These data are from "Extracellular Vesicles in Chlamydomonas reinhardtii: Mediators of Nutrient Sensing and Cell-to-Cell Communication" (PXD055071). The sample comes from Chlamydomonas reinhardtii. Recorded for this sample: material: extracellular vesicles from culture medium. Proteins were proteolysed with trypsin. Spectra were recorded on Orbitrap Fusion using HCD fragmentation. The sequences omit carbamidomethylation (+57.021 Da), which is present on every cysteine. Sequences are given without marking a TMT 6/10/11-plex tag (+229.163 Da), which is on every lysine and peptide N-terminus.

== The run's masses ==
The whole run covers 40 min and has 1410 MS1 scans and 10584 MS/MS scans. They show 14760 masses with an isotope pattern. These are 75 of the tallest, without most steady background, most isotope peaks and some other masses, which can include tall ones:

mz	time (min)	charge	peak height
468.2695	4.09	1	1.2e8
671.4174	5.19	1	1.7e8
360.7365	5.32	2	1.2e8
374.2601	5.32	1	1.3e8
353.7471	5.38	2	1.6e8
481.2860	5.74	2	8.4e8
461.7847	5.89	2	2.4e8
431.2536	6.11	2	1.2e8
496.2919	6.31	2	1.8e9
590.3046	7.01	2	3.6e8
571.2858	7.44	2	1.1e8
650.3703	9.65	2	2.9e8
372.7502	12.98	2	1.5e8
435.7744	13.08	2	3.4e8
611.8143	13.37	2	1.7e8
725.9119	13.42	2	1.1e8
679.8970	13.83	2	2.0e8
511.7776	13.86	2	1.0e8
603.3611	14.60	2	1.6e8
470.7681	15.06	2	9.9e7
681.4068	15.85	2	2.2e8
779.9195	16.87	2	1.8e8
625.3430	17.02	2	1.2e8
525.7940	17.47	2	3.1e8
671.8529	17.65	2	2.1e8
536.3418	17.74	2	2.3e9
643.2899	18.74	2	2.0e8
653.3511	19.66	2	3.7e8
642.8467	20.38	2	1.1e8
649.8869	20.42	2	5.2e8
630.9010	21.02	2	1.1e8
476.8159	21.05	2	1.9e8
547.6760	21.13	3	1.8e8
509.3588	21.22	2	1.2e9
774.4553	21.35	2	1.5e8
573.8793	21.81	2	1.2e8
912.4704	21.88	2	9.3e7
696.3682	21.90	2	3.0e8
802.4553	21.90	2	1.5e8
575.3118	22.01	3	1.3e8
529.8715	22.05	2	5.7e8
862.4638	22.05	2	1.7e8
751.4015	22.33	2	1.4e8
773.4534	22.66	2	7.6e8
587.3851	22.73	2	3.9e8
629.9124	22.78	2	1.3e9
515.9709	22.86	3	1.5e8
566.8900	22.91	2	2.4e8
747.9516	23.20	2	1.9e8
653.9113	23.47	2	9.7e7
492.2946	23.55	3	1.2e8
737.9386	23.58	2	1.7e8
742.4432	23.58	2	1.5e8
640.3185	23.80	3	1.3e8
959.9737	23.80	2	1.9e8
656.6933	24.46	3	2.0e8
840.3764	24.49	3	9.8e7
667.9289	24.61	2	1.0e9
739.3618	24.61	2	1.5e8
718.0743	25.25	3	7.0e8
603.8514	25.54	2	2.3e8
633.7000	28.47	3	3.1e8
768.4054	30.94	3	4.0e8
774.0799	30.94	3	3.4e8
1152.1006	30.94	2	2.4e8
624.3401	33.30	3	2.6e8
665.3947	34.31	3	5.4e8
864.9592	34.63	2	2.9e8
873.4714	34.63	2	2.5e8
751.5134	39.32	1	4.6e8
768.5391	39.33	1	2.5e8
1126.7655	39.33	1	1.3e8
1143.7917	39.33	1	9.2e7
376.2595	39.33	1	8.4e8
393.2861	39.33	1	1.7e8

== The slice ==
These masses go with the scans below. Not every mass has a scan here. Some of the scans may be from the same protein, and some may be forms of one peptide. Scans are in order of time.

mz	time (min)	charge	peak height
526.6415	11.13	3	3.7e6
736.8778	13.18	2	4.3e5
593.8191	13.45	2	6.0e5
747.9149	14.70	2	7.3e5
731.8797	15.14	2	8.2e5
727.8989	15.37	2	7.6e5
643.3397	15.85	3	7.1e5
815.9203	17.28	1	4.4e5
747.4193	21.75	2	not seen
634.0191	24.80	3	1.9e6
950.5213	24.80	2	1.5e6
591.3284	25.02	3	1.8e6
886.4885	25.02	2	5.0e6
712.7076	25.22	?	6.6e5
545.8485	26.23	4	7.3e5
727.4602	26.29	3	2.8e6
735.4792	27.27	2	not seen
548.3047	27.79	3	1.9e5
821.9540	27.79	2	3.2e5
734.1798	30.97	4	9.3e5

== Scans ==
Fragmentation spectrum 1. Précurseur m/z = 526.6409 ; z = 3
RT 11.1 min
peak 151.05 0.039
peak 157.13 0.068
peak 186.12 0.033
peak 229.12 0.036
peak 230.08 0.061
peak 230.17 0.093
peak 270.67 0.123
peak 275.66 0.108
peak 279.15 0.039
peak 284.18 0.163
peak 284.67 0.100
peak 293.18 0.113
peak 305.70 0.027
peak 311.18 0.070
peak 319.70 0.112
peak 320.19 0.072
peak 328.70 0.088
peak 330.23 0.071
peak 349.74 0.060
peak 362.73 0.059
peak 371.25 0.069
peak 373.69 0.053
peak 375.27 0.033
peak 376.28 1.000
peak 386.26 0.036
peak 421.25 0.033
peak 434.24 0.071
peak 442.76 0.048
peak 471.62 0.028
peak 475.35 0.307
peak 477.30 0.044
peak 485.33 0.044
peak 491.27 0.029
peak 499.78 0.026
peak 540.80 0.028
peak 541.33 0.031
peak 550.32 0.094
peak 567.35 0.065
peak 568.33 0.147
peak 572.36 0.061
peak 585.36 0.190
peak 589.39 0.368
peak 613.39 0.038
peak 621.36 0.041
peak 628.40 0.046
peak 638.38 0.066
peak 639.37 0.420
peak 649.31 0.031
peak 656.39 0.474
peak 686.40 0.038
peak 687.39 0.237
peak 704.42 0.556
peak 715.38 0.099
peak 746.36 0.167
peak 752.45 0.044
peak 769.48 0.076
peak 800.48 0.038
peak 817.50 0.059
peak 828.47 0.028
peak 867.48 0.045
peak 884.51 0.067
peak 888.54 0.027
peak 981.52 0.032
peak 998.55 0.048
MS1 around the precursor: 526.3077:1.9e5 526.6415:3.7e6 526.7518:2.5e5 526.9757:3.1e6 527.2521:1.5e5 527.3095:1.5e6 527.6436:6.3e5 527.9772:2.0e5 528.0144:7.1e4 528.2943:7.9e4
Annotation: y1+ at 376.28; b3+ at 585.36; b3++ at 293.18; b4+ at 656.39; b4++ at 328.70; b5+ at 769.48; b6+ at 884.51; b6++ at 442.76; b3-H2O+ at 567.35; b3-NH3+ at 568.33; b3-H2O++ at 284.18; b3-NH3++ at 284.67; b4-H2O+ at 638.38; b4-NH3+ at 639.37; b4-H2O++ at 319.70; b4-NH3++ at 320.19; b5-NH3+ at 752.45; b6-NH3+ at 867.48; b6-NH3++ at 434.24; b7-H2O+ at 981.52; b7-H2O++ at 491.27; a4+ at 628.40
Proposed peptides:
1) ARQALDDAEK via the M+3 peak 85%
From: Uncharacterized protein (CHLRE_12g525150v5, A0A2K3D4C3)

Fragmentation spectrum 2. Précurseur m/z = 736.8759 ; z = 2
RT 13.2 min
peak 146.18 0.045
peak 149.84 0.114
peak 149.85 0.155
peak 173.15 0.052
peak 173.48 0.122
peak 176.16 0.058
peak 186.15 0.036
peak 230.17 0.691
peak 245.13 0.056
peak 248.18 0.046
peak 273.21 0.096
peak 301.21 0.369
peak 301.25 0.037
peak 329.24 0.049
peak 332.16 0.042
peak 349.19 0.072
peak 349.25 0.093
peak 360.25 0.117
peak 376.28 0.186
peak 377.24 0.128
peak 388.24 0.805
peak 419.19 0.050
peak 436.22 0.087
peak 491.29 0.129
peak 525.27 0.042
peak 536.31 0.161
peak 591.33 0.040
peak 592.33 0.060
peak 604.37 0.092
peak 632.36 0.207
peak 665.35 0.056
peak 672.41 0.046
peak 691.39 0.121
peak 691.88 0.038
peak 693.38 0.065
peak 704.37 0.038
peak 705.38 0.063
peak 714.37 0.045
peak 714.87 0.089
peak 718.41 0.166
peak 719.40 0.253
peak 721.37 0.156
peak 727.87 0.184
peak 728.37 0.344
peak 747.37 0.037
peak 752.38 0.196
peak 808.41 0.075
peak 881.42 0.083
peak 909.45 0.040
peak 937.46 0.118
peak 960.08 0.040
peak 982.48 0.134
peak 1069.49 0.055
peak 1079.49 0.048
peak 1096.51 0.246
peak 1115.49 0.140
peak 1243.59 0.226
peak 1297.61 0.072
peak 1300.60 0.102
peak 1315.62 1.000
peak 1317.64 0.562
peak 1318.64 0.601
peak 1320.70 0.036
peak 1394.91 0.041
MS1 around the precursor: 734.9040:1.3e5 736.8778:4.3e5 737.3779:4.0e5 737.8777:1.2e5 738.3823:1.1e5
Annotation: y1+ at 376.28; y2+ at 536.31; y3+ at 665.35; y4+ at 752.38; y5+ at 881.42; y6+ at 982.48; y7+ at 1096.51; b1+ at 377.24; b2+ at 491.29; b3+ at 592.33; b4+ at 721.37; b5+ at 808.41; b6+ at 937.46; y7-NH3+ at 1079.49; a1+ at 349.25; a4+ at 693.38; a6+ at 909.45; p-H2O++ at 727.87; p-NH3++ at 728.37; tag ion at 230.17
Proposed peptides:
1) FNTESECK 99%
From: RRM domain-containing protein (CHLRE_02g101950v5, A0A2K3E2C0)

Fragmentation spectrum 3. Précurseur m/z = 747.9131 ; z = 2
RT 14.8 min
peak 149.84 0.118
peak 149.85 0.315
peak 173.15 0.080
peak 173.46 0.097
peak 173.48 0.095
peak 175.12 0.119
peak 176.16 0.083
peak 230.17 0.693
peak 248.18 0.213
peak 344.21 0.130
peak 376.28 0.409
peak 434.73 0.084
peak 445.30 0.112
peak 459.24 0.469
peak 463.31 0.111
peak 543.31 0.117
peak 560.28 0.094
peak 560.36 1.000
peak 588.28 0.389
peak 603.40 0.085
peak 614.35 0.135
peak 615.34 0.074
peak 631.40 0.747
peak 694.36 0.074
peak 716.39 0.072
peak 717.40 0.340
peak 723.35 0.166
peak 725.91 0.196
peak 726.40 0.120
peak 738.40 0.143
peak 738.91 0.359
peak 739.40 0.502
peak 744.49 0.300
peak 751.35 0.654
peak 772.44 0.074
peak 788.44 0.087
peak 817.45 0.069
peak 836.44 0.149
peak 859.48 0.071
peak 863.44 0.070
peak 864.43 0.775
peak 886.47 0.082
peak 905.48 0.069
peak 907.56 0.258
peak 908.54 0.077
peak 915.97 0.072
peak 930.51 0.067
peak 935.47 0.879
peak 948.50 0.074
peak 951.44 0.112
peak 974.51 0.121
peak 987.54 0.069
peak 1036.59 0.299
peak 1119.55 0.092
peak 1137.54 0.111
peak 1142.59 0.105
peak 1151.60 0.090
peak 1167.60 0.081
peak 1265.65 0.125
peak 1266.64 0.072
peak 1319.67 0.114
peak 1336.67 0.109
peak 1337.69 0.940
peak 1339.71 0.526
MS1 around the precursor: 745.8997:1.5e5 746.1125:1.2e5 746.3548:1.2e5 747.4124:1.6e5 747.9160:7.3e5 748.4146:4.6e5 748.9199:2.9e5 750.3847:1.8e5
Annotation: y1+ at 376.28; y2+ at 463.31; y3+ at 560.36; y4+ at 631.40; y5+ at 744.49; y6+ at 907.56; y7+ at 1036.59; y8+ at 1151.60; b1+ at 344.21; b2+ at 459.24; b3+ at 588.28; b4+ at 751.35; b5+ at 864.43; b6+ at 935.47; b8+ at 1119.55; y2-H2O+ at 445.30; a3+ at 560.28; a4+ at 723.35; a5+ at 836.44; p-H2O++ at 738.91; p-NH3++ at 739.40; tag ion at 230.17
Proposed peptides:
1) NDEYIAPSK 99%
From: Acyl-coenzyme A oxidase (CHLRE_05g232002v5, A0A2K3DRX6)

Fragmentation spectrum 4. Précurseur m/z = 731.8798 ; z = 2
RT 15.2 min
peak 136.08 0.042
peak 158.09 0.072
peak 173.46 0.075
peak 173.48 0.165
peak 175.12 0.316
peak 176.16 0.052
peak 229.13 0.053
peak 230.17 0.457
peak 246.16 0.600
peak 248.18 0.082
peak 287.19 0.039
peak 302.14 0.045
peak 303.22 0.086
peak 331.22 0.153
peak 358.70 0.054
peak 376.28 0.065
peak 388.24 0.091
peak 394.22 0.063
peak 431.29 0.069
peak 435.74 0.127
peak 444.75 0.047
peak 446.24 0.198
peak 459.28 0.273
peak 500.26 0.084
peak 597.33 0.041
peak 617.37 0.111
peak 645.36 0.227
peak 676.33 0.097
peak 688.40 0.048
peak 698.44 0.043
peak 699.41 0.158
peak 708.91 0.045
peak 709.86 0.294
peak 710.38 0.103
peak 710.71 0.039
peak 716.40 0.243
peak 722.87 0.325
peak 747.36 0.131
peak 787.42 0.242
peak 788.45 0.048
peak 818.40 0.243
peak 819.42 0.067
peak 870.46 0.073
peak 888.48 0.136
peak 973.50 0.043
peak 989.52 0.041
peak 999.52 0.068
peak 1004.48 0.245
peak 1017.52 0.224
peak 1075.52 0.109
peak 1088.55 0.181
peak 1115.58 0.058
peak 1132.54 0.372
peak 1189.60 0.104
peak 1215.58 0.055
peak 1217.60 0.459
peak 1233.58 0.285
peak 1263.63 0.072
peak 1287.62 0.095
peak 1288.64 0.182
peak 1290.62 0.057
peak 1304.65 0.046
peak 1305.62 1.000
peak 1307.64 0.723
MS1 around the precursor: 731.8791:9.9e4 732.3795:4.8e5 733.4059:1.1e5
Annotation: y1+ at 175.12; y2+ at 246.16; y4+ at 446.24; y6+ at 676.33; y7+ at 747.36; y8+ at 818.40; y9+ at 1004.48; y10+ at 1075.52; y11+ at 1132.54; b1+ at 331.22; b2+ at 388.24; b3+ at 459.28; b4+ at 645.36; b5+ at 716.40; b6+ at 787.42; b7+ at 888.48; b8+ at 1017.52; b9+ at 1088.55; b10+ at 1217.60; b11+ at 1288.64; y1-NH3+ at 158.09; y2-NH3+ at 229.13; b7-H2O+ at 870.46; b8-H2O+ at 999.52; a1+ at 303.22; a3+ at 431.29; a4+ at 617.37; a5+ at 688.40; a10+ at 1189.60; p-H2O++ at 722.87; internal ATE at 302.14; tag ion at 230.17
Proposed peptides:
1) TGAWAATEAEAR 99%
From: acetyl-CoA carboxytransferase (CHLRE_12g519100v5, A8J646)

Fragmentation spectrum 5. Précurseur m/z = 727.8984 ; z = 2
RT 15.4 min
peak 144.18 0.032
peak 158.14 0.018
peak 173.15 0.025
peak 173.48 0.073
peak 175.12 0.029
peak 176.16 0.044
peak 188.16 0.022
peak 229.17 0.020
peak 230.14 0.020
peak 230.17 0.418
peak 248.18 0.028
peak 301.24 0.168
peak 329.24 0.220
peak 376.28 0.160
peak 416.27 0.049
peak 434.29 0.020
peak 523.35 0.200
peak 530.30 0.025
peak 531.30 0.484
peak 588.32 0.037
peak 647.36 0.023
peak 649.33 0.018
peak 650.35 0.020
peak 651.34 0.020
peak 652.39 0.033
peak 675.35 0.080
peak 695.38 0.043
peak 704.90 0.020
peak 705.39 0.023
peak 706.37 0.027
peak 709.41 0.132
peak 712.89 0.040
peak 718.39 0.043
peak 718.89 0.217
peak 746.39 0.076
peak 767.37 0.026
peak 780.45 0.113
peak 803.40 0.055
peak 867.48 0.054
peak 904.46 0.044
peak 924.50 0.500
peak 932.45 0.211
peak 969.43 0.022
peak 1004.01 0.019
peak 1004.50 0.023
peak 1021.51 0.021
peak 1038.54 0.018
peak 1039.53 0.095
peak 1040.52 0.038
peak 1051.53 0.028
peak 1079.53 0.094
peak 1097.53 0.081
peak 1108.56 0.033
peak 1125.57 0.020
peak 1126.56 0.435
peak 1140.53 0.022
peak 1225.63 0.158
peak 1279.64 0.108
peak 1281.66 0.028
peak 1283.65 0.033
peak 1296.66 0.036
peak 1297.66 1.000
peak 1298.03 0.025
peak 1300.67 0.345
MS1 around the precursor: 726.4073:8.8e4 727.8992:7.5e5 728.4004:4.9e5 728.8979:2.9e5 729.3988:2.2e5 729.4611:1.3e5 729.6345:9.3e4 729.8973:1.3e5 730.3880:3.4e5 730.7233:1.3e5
Annotation: y1+ at 376.28; y2+ at 523.35; y3+ at 652.39; y4+ at 709.41; y5+ at 780.45; y6+ at 867.48; y7+ at 924.50; y8+ at 1039.53; y9+ at 1126.56; b1+ at 329.24; b2+ at 416.27; b3+ at 531.30; b4+ at 588.32; b5+ at 675.35; b6+ at 746.39; b7+ at 803.40; b8+ at 932.45; b9+ at 1079.53; a1+ at 301.24; a5+ at 647.36; a8+ at 904.46; a9+ at 1051.53; p-H2O++ at 718.89; tag ion at 230.17
Proposed peptides:
1) VSDGSAGEFK 99%
From: Calreticulin (Q9STD3)

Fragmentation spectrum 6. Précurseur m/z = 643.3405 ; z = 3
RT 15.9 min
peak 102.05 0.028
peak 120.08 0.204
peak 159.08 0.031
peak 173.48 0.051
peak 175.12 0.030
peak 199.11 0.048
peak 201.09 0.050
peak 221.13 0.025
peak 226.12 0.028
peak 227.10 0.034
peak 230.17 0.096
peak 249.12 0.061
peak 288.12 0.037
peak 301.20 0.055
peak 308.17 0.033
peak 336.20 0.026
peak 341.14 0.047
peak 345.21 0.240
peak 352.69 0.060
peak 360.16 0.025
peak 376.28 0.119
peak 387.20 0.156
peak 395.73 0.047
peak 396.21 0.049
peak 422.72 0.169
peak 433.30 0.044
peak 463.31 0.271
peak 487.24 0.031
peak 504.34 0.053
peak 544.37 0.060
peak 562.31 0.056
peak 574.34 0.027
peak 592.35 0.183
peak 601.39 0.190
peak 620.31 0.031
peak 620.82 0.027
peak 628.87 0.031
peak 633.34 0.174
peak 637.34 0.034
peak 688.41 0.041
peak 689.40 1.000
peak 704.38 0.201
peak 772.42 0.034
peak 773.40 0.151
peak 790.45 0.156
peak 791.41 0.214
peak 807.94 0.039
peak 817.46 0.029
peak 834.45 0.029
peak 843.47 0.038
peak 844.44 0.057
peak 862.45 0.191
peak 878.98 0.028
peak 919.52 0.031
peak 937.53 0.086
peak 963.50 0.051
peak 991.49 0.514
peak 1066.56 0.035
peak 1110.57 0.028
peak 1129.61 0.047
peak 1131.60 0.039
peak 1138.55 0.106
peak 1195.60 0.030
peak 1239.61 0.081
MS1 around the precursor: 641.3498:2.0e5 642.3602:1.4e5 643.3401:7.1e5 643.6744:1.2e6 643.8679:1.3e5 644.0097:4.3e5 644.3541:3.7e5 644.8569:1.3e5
Annotation: y1+ at 376.28; y2+ at 463.31; y3+ at 592.35; y4+ at 689.40; y4++ at 345.21; y5+ at 790.45; y5++ at 395.73; y6+ at 937.53; y7+ at 1066.56; b4+ at 562.31; b5+ at 633.34; b6+ at 704.38; b7+ at 791.41; b8+ at 862.45; b9+ at 991.49; b10+ at 1138.55; b11+ at 1239.61; y3-H2O+ at 574.34; y4-H2O++ at 336.20; y6-H2O+ at 919.52; b7-H2O+ at 773.40; b8-H2O+ at 844.44; a8+ at 834.45; a9+ at 963.50; a10+ at 1110.57; p-H2O+++ at 637.34; internal SA at 159.08; internal TP at 199.11; internal AE at 201.09; internal FT-CO at 221.13; internal PE at 227.10; internal FT at 249.12; internal SAE at 288.12; imm(E) at 102.05; imm(F) at 120.08; tag ion at 230.17
Proposed peptides:
1) TGSSAASAEFTPESK 99%
From: Uncharacterized protein (CHLRE_05g241900v5, A0A2K3DSJ4)

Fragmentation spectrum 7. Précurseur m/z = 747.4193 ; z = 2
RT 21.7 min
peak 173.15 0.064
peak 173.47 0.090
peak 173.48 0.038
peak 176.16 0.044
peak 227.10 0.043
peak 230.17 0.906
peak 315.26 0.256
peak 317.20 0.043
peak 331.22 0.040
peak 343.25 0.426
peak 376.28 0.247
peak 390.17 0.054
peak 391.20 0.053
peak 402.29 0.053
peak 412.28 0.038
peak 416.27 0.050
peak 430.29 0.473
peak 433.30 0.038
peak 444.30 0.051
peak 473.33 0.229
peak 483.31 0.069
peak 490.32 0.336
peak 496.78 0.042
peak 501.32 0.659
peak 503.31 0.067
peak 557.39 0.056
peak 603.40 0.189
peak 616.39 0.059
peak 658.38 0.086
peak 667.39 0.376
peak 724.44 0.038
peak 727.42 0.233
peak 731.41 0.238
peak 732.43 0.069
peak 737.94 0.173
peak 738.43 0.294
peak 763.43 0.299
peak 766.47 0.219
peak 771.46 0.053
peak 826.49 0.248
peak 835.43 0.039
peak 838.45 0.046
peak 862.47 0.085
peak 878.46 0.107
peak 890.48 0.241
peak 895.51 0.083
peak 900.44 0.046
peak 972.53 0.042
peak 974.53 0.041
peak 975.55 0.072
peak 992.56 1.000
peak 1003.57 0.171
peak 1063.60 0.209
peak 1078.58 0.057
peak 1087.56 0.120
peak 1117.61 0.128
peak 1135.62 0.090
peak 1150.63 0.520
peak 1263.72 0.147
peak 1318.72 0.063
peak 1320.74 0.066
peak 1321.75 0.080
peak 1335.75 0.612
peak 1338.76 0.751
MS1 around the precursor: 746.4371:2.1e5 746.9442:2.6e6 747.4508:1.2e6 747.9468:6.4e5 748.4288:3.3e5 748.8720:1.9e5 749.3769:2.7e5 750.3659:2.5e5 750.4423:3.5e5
Annotation: y1+ at 376.28; y2+ at 433.30; y5+ at 763.43; y6+ at 878.46; y8+ at 1078.58; b1+ at 317.20; b2+ at 416.27; b3+ at 503.31; b4+ at 616.39; b5+ at 731.41; b7+ at 974.53; tag ion at 230.17
Proposed peptides:
1) SVSLN(+0.98)GWSGK 75%
From: Pherophorin domain-containing protein (CHLRE_16g654600v5, A0A2K3CT33), if the peptide is right

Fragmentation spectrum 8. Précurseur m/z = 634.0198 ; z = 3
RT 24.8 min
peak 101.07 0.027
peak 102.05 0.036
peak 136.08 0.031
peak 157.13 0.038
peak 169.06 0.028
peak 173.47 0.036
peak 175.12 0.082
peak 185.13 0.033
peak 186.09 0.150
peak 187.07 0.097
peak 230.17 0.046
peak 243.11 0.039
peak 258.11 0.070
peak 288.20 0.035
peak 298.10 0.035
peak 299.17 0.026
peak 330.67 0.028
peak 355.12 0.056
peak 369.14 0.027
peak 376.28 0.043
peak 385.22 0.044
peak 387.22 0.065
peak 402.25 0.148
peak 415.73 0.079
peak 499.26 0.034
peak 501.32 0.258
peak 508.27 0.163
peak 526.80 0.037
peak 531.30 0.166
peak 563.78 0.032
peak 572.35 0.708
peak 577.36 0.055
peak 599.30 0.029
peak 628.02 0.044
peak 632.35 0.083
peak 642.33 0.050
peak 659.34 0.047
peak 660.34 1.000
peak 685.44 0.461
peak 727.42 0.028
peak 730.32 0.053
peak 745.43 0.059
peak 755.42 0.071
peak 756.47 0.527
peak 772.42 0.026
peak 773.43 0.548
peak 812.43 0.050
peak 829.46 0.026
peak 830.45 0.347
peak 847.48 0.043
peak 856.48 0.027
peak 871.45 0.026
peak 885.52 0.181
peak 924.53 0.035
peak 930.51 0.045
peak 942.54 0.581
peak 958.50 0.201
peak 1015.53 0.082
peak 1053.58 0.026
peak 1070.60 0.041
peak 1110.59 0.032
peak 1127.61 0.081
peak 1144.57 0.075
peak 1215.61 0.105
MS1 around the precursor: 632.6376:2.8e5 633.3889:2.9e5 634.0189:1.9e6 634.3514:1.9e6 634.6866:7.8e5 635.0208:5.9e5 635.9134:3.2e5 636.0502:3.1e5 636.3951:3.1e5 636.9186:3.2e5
Annotation: y1+ at 175.12; y2+ at 288.20; y4+ at 501.32; y5+ at 572.35; y6+ at 685.44; y7+ at 756.47; y8+ at 885.52; y9+ at 942.54; y10+ at 1070.60; y11+ at 1127.61; b3+ at 531.30; b4+ at 660.34; b5+ at 773.43; b6+ at 830.45; b7+ at 958.50; b8+ at 1015.53; b9+ at 1144.57; b10+ at 1215.61; y3-NH3+ at 385.22; y9-H2O+ at 924.53; y10-NH3+ at 1053.58; y10-H2O++ at 526.80; y11-NH3+ at 1110.59; b4-H2O+ at 642.33; b5-H2O+ at 755.42; b6-H2O+ at 812.43; a4+ at 632.35; a5+ at 745.43; a7+ at 930.51; internal AI-CO at 157.13; internal GE-H2O at 169.06; internal AI at 185.13; internal GQ at 186.09; internal GE at 187.07; internal GQG at 243.11; internal GEA at 258.11; internal LGQ at 299.17; imm(Q) at 101.07; imm(E) at 102.05; tag ion at 230.17
Proposed peptides:
1) TAEELGQGEAIAVNLR 99%
From: acetyl-CoA carboxytransferase (CHLRE_12g519100v5, A8J646)

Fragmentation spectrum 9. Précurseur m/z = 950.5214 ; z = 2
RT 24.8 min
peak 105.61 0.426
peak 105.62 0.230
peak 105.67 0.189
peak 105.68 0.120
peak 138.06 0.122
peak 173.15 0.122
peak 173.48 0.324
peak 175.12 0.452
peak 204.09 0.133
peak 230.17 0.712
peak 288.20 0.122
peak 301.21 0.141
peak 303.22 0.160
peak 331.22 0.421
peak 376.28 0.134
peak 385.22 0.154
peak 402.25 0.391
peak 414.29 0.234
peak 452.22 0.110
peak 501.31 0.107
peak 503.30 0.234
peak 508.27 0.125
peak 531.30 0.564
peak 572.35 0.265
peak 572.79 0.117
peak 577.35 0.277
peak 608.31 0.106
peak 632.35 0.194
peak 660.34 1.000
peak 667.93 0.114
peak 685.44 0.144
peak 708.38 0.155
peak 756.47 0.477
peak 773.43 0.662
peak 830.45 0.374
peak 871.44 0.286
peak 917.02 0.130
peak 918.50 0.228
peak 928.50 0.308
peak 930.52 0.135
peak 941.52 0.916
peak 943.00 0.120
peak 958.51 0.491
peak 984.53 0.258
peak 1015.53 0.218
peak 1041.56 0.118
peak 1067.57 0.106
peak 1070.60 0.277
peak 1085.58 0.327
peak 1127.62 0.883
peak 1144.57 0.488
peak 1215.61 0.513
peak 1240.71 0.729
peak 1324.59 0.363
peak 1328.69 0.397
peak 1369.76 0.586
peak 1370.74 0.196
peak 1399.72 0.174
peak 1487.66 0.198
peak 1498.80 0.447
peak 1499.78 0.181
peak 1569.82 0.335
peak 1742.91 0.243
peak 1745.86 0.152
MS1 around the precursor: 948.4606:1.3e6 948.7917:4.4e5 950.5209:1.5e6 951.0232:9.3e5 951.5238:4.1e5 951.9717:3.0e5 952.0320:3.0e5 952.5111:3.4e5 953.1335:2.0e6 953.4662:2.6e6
Same neutral mass as scan 8, at another charge and at about the same time. Shared peaks include scan 8's y1+, y2+, y4+, y5+, y6+, y7+, y10+ and y11+.
Annotation: y1+ at 175.12; y2+ at 288.20; y4+ at 501.31; y5+ at 572.35; y6+ at 685.44; y7+ at 756.47; y10+ at 1070.60; y11+ at 1127.62; y12+ at 1240.71; y13+ at 1369.76; y15+ at 1569.82; b1+ at 331.22; b2+ at 402.25; b3+ at 531.30; b4+ at 660.34; b5+ at 773.43; b6+ at 830.45; b7+ at 958.51; b8+ at 1015.53; b9+ at 1144.57; b10+ at 1215.61; b11+ at 1328.69; b12+ at 1399.72; b13+ at 1498.80; y3-NH3+ at 385.22; a1+ at 303.22; a3+ at 503.30; a4+ at 632.35; p-H2O++ at 941.52; tag ion at 230.17
Proposed peptides:
1) TAEELGQGEAIAVNLR 99%
From: acetyl-CoA carboxytransferase (CHLRE_12g519100v5, A8J646)

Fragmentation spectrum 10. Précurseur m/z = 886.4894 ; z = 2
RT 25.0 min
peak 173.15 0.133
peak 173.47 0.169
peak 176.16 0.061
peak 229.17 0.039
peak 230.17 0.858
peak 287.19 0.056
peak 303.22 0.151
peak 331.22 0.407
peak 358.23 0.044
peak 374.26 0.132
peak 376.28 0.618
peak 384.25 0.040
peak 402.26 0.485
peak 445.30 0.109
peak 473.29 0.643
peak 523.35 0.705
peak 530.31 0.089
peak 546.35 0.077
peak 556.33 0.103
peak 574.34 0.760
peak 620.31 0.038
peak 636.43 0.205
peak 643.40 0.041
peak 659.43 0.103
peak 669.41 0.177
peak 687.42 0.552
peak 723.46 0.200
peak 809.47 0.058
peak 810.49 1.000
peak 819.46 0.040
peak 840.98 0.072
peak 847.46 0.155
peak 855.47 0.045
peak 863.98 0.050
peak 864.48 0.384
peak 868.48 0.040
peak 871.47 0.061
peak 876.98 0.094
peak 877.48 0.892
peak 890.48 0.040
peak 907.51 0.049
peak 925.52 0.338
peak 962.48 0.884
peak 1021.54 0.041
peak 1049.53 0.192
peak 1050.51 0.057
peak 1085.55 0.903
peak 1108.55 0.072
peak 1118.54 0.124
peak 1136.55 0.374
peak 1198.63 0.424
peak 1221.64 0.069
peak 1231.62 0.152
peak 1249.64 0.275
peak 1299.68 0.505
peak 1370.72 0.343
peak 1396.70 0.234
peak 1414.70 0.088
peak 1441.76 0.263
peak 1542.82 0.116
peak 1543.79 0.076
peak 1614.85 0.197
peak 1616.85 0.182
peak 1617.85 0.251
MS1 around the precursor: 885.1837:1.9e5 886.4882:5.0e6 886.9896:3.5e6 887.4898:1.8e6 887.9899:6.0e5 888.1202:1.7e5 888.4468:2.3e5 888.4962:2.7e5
Annotation: y1+ at 376.28; y2+ at 523.35; y3+ at 636.43; y4+ at 723.46; y5+ at 810.49; y6+ at 925.52; y7+ at 1085.55; y8+ at 1198.63; y9+ at 1299.68; y10+ at 1370.72; y11+ at 1441.76; b1+ at 331.22; b2+ at 402.26; b3+ at 473.29; b4+ at 574.34; b5+ at 687.42; b6+ at 847.46; b7+ at 962.48; b9+ at 1136.55; b10+ at 1249.64; b11+ at 1396.70; y6-H2O+ at 907.51; b2-H2O+ at 384.25; b4-H2O+ at 556.33; b5-H2O+ at 669.41; b9-H2O+ at 1118.54; b10-H2O+ at 1231.62; a1+ at 303.22; a2+ at 374.26; a3+ at 445.30; a4+ at 546.35; a5+ at 659.43; a6+ at 819.46; a9+ at 1108.55; a10+ at 1221.64; p-H2O++ at 877.48; tag ion at 230.17
Proposed peptides:
1) TAATICDSSIFK 99%
From: Macrocin O-methyltransferase (CHLRE_09g417350v5, A0A2K3DG47)

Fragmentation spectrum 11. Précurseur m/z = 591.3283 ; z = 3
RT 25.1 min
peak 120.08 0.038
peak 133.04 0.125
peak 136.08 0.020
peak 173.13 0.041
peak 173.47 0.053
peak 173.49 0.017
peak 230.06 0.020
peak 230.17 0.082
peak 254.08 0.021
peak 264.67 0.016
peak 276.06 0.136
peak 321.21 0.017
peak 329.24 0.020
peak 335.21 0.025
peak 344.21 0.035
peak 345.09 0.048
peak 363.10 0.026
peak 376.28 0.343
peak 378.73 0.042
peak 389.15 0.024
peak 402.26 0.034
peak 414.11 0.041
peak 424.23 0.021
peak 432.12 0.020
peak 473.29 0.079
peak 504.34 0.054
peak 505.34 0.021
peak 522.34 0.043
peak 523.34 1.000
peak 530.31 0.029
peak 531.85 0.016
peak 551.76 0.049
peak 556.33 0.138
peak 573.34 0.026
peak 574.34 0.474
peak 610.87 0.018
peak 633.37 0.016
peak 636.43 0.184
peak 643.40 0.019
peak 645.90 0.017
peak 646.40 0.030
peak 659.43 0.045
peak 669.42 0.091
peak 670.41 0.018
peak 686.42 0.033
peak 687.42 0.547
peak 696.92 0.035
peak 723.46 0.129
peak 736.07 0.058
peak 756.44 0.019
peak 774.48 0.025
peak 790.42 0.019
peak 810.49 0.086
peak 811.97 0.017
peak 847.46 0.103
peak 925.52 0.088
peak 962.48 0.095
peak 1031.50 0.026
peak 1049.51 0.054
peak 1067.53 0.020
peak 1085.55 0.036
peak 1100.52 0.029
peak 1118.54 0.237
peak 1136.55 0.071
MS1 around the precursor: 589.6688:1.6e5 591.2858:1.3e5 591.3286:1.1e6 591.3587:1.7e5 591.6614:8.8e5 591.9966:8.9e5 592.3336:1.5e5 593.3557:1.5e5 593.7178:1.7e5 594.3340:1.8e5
The same neutral mass as scan 10, at another charge and at about the same time. Recurring here: that scan's b9+, y1+, y2+, y3+, y4+, y5+, y6+ and y7+.
Annotation: y1+ at 376.28; y2+ at 523.34; y3+ at 636.43; y4+ at 723.46; y5+ at 810.49; y6+ at 925.52; y7+ at 1085.55; b2+ at 402.26; b3+ at 473.29; b4+ at 574.34; b5+ at 687.42; b6+ at 847.46; b7+ at 962.48; b8+ at 1049.51; b9+ at 1136.55; y2-H2O+ at 505.34; y7-H2O+ at 1067.53; b4-H2O+ at 556.33; b5-H2O+ at 669.42; b8-H2O+ at 1031.50; b9-H2O+ at 1118.54; a5+ at 659.43; internal CD at 276.06; internal CDS-H2O at 345.09; internal CDS at 363.10; internal ICD at 389.15; imm(F) at 120.08; imm(C(cam)) at 133.04; tag ion at 230.17
Proposed peptides:
1) TAATICDSSIFK 99%
From: Macrocin O-methyltransferase (CHLRE_09g417350v5, A0A2K3DG47)

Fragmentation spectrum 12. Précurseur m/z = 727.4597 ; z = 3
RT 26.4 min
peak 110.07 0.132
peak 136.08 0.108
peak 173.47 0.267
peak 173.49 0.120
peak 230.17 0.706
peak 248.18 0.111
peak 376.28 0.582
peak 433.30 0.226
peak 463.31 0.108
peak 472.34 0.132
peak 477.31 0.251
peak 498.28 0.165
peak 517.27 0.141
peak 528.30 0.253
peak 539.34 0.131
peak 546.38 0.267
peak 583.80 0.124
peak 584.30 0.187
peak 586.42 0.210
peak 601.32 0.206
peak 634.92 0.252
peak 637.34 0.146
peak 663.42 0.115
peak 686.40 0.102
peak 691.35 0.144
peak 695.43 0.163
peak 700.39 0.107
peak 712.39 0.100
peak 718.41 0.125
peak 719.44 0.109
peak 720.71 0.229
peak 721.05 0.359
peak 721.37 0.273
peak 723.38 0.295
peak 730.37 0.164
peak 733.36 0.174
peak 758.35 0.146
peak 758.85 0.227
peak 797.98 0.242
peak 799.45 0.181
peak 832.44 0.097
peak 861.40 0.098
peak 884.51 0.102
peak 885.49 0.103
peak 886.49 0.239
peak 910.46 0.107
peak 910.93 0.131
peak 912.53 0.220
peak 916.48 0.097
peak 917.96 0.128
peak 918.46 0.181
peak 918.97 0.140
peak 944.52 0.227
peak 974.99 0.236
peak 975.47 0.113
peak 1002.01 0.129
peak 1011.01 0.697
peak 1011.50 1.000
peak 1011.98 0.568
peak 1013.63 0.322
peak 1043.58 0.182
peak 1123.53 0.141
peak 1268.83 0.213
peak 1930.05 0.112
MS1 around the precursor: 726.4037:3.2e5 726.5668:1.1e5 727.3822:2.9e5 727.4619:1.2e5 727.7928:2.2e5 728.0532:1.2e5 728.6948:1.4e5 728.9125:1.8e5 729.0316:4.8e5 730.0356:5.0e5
Annotation: y1+ at 376.28; y3+ at 586.42; y4++ at 472.34; y7+ at 1268.83; y7++ at 634.92; b4+ at 601.32; b5+ at 700.39; b6+ at 799.45; b7+ at 912.53; b11++ at 797.98; tag ion at 230.17
Proposed peptides:
1) AGQDVVLPVEKPIK 99%
From: dihydroxy-acid dehydratase (CHLRE_03g206600v5, A8IX80)

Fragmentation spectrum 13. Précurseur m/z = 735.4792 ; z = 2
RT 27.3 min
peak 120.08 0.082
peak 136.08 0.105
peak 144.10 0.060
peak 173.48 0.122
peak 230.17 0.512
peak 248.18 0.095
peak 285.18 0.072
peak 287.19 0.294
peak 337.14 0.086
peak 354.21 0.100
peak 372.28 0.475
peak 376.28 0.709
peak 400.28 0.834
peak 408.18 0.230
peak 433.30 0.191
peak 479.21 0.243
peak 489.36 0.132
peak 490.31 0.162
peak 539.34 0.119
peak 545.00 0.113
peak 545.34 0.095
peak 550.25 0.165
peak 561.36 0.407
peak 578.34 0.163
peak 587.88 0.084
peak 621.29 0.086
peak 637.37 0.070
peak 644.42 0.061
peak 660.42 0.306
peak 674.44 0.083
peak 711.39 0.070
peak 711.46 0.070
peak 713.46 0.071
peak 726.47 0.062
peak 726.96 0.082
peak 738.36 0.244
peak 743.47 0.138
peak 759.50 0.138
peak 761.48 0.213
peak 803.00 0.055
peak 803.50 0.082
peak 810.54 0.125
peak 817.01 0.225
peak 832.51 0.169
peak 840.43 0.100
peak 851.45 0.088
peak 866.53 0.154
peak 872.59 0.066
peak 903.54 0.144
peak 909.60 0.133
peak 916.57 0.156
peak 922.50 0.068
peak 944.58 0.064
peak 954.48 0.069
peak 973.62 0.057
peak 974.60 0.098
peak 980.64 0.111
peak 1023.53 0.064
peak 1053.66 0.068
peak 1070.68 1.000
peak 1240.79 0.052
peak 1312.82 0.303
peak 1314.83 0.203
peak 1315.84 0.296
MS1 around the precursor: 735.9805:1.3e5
Annotation: y1+ at 376.28; y2+ at 490.31; y3+ at 561.36; y4+ at 660.42; y5+ at 759.50; y6+ at 872.59; y7+ at 973.62; y8+ at 1070.68; b1+ at 287.19; b2+ at 400.28; b5+ at 711.46; b6+ at 810.54; b7+ at 909.60; b8+ at 980.64; y8-NH3+ at 1053.66; a2+ at 372.28; p-H2O++ at 726.47; p-NH3++ at 726.96; tag ion at 230.17
Proposed peptides:
1) GIPTLVVANK 99%
From: Uncharacterized protein (CHLRE_17g722350v5, A8J6H1)

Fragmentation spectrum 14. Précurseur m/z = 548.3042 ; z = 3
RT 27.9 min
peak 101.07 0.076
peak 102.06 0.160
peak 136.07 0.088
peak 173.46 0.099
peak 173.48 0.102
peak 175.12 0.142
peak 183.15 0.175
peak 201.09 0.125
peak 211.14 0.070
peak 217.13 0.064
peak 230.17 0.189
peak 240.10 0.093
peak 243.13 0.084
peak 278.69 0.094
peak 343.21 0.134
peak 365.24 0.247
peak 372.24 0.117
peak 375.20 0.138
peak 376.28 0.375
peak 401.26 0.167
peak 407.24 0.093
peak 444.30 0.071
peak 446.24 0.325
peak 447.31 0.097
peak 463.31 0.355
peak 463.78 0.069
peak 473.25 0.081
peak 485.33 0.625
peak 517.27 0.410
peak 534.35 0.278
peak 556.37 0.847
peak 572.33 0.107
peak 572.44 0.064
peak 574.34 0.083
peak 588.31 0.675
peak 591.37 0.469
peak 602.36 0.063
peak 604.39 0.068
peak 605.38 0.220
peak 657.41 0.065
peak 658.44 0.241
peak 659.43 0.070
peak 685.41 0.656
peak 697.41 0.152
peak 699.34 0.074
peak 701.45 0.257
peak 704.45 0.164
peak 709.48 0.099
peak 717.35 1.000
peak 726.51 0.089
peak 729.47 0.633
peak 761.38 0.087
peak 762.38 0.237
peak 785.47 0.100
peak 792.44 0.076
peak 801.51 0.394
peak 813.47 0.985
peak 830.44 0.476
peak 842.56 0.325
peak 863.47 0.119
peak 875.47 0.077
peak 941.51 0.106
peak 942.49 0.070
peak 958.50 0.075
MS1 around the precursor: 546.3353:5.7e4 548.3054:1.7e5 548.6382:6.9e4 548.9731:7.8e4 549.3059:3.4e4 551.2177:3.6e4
Annotation: y1+ at 175.12; y3+ at 375.20; y4+ at 446.24; y5+ at 517.27; y6+ at 588.31; y7+ at 717.35; y8+ at 830.44; y9+ at 958.50; b2+ at 372.24; b3+ at 485.33; b4+ at 556.37; b5+ at 685.41; b6+ at 813.47; y7-H2O+ at 699.34; a5+ at 657.41; a6+ at 785.47; internal AE at 201.09; internal LE at 243.13; imm(Q) at 101.07; imm(E) at 102.06; tag ion at 230.17
Proposed peptides:
1) AALAEQLEAAAAER 99%
From: Uncharacterized protein (CHLRE_12g525150v5, A0A2K3D4C3)

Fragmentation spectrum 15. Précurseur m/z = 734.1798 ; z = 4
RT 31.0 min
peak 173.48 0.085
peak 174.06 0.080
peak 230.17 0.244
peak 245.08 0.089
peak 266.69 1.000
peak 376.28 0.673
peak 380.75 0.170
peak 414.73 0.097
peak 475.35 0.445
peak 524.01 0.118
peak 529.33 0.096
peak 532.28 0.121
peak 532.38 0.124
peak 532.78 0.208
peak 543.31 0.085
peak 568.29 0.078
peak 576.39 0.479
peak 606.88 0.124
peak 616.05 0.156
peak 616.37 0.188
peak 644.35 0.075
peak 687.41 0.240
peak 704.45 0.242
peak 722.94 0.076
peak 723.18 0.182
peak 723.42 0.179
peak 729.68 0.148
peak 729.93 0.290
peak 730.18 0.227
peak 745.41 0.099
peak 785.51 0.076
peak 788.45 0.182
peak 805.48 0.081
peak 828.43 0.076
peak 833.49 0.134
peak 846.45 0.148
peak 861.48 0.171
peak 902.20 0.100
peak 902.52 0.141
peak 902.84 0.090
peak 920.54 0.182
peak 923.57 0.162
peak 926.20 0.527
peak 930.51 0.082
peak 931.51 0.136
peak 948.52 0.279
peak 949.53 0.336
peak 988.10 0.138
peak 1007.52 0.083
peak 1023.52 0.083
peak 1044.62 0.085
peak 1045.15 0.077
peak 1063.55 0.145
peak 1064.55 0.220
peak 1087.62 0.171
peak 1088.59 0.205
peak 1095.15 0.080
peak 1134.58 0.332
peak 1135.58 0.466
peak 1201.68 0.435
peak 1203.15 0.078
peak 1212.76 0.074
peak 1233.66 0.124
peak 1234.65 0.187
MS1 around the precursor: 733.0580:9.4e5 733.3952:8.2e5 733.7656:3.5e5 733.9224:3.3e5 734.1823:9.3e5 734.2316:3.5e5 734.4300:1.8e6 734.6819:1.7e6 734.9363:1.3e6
Annotation: y2+ at 532.38; y2++ at 266.69; y4++ at 380.75; y8+ at 1212.76; y8++ at 606.88; y9++ at 785.51; y9+++ at 524.01; y11++ at 923.57; y11+++ at 616.05; y12++ at 988.10; y13++ at 1044.62; y14++ at 1095.15; b3+ at 543.31; b4+ at 644.35; b5+ at 745.41; b6+ at 846.45; b8+ at 1088.59; b11++ at 861.48; b15++ at 1087.62; b17++ at 1201.68; b18+++ at 920.54; b6-H2O+ at 828.43; p-H2O++++ at 729.68; p-NH3++++ at 729.93; tag ion at 230.17; p-NH3++++ M+1 at 730.18
Proposed peptides:
1) AQNTTTLEFEKPLLELDKR 99%
From: acetyl-CoA carboxytransferase (CHLRE_12g519100v5, A8J646)

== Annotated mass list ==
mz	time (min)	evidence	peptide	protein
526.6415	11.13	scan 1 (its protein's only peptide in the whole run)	ARQALDDAEK via the M+3 peak	Uncharacterized protein (A0A2K3D4C3) (rests on one peptide)
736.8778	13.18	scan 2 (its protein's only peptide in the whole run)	FNTESECK	RRM domain-containing protein (A0A2K3E2C0) (rests on one peptide)
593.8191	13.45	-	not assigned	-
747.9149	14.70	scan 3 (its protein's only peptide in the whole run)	NDEYIAPSK	Acyl-coenzyme A oxidase (A0A2K3DRX6) (rests on one peptide)
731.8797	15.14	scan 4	TGAWAATEAEAR	acetyl-CoA carboxytransferase (A8J646)
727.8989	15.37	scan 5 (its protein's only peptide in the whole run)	VSDGSAGEFK	Calreticulin (Q9STD3) (rests on one peptide)
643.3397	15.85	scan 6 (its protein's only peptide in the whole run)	TGSSAASAEFTPESK	Uncharacterized protein (A0A2K3DSJ4) (rests on one peptide)
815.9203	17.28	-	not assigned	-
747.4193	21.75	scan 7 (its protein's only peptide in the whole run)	SVSLN(+0.98)GWSGK (uncertain)	Pherophorin domain-containing protein (A0A2K3CT33), if the peptide is right (rests on one peptide)
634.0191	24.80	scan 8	TAEELGQGEAIAVNLR	acetyl-CoA carboxytransferase (A8J646)
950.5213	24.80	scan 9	TAEELGQGEAIAVNLR	acetyl-CoA carboxytransferase (A8J646)
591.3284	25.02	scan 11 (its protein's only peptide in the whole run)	TAATICDSSIFK	Macrocin O-methyltransferase (A0A2K3DG47) (rests on one peptide)
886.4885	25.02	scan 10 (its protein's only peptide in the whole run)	TAATICDSSIFK	Macrocin O-methyltransferase (A0A2K3DG47) (rests on one peptide)
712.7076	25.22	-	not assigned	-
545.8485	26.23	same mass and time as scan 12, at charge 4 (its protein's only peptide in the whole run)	AGQDVVLPVEKPIK	dihydroxy-acid dehydratase (A8IX80) (rests on one peptide)
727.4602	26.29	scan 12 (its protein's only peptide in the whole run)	AGQDVVLPVEKPIK	dihydroxy-acid dehydratase (A8IX80) (rests on one peptide)
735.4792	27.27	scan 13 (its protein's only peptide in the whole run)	GIPTLVVANK	Uncharacterized protein (A8J6H1) (rests on one peptide)
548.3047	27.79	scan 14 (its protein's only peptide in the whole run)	AALAEQLEAAAAER	Uncharacterized protein (A0A2K3D4C3) (rests on one peptide)
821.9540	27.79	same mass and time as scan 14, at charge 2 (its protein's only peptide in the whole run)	AALAEQLEAAAAER	Uncharacterized protein (A0A2K3D4C3) (rests on one peptide)
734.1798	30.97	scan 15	AQNTTTLEFEKPLLELDKR	acetyl-CoA carboxytransferase (A8J646)

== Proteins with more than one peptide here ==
- Scans 1 and 14: 2 peptides of Uncharacterized protein (CHLRE_12g525150v5, A0A2K3D4C3). These scans cover residues 65-74 and 302-315 of its 670 residues.
- Scans 4, 8, 9 and 15: 3 peptides of acetyl-CoA carboxytransferase (CHLRE_12g519100v5, A8J646). These scans cover residues 67-85, 235-250 and 410-421 of its 498 residues.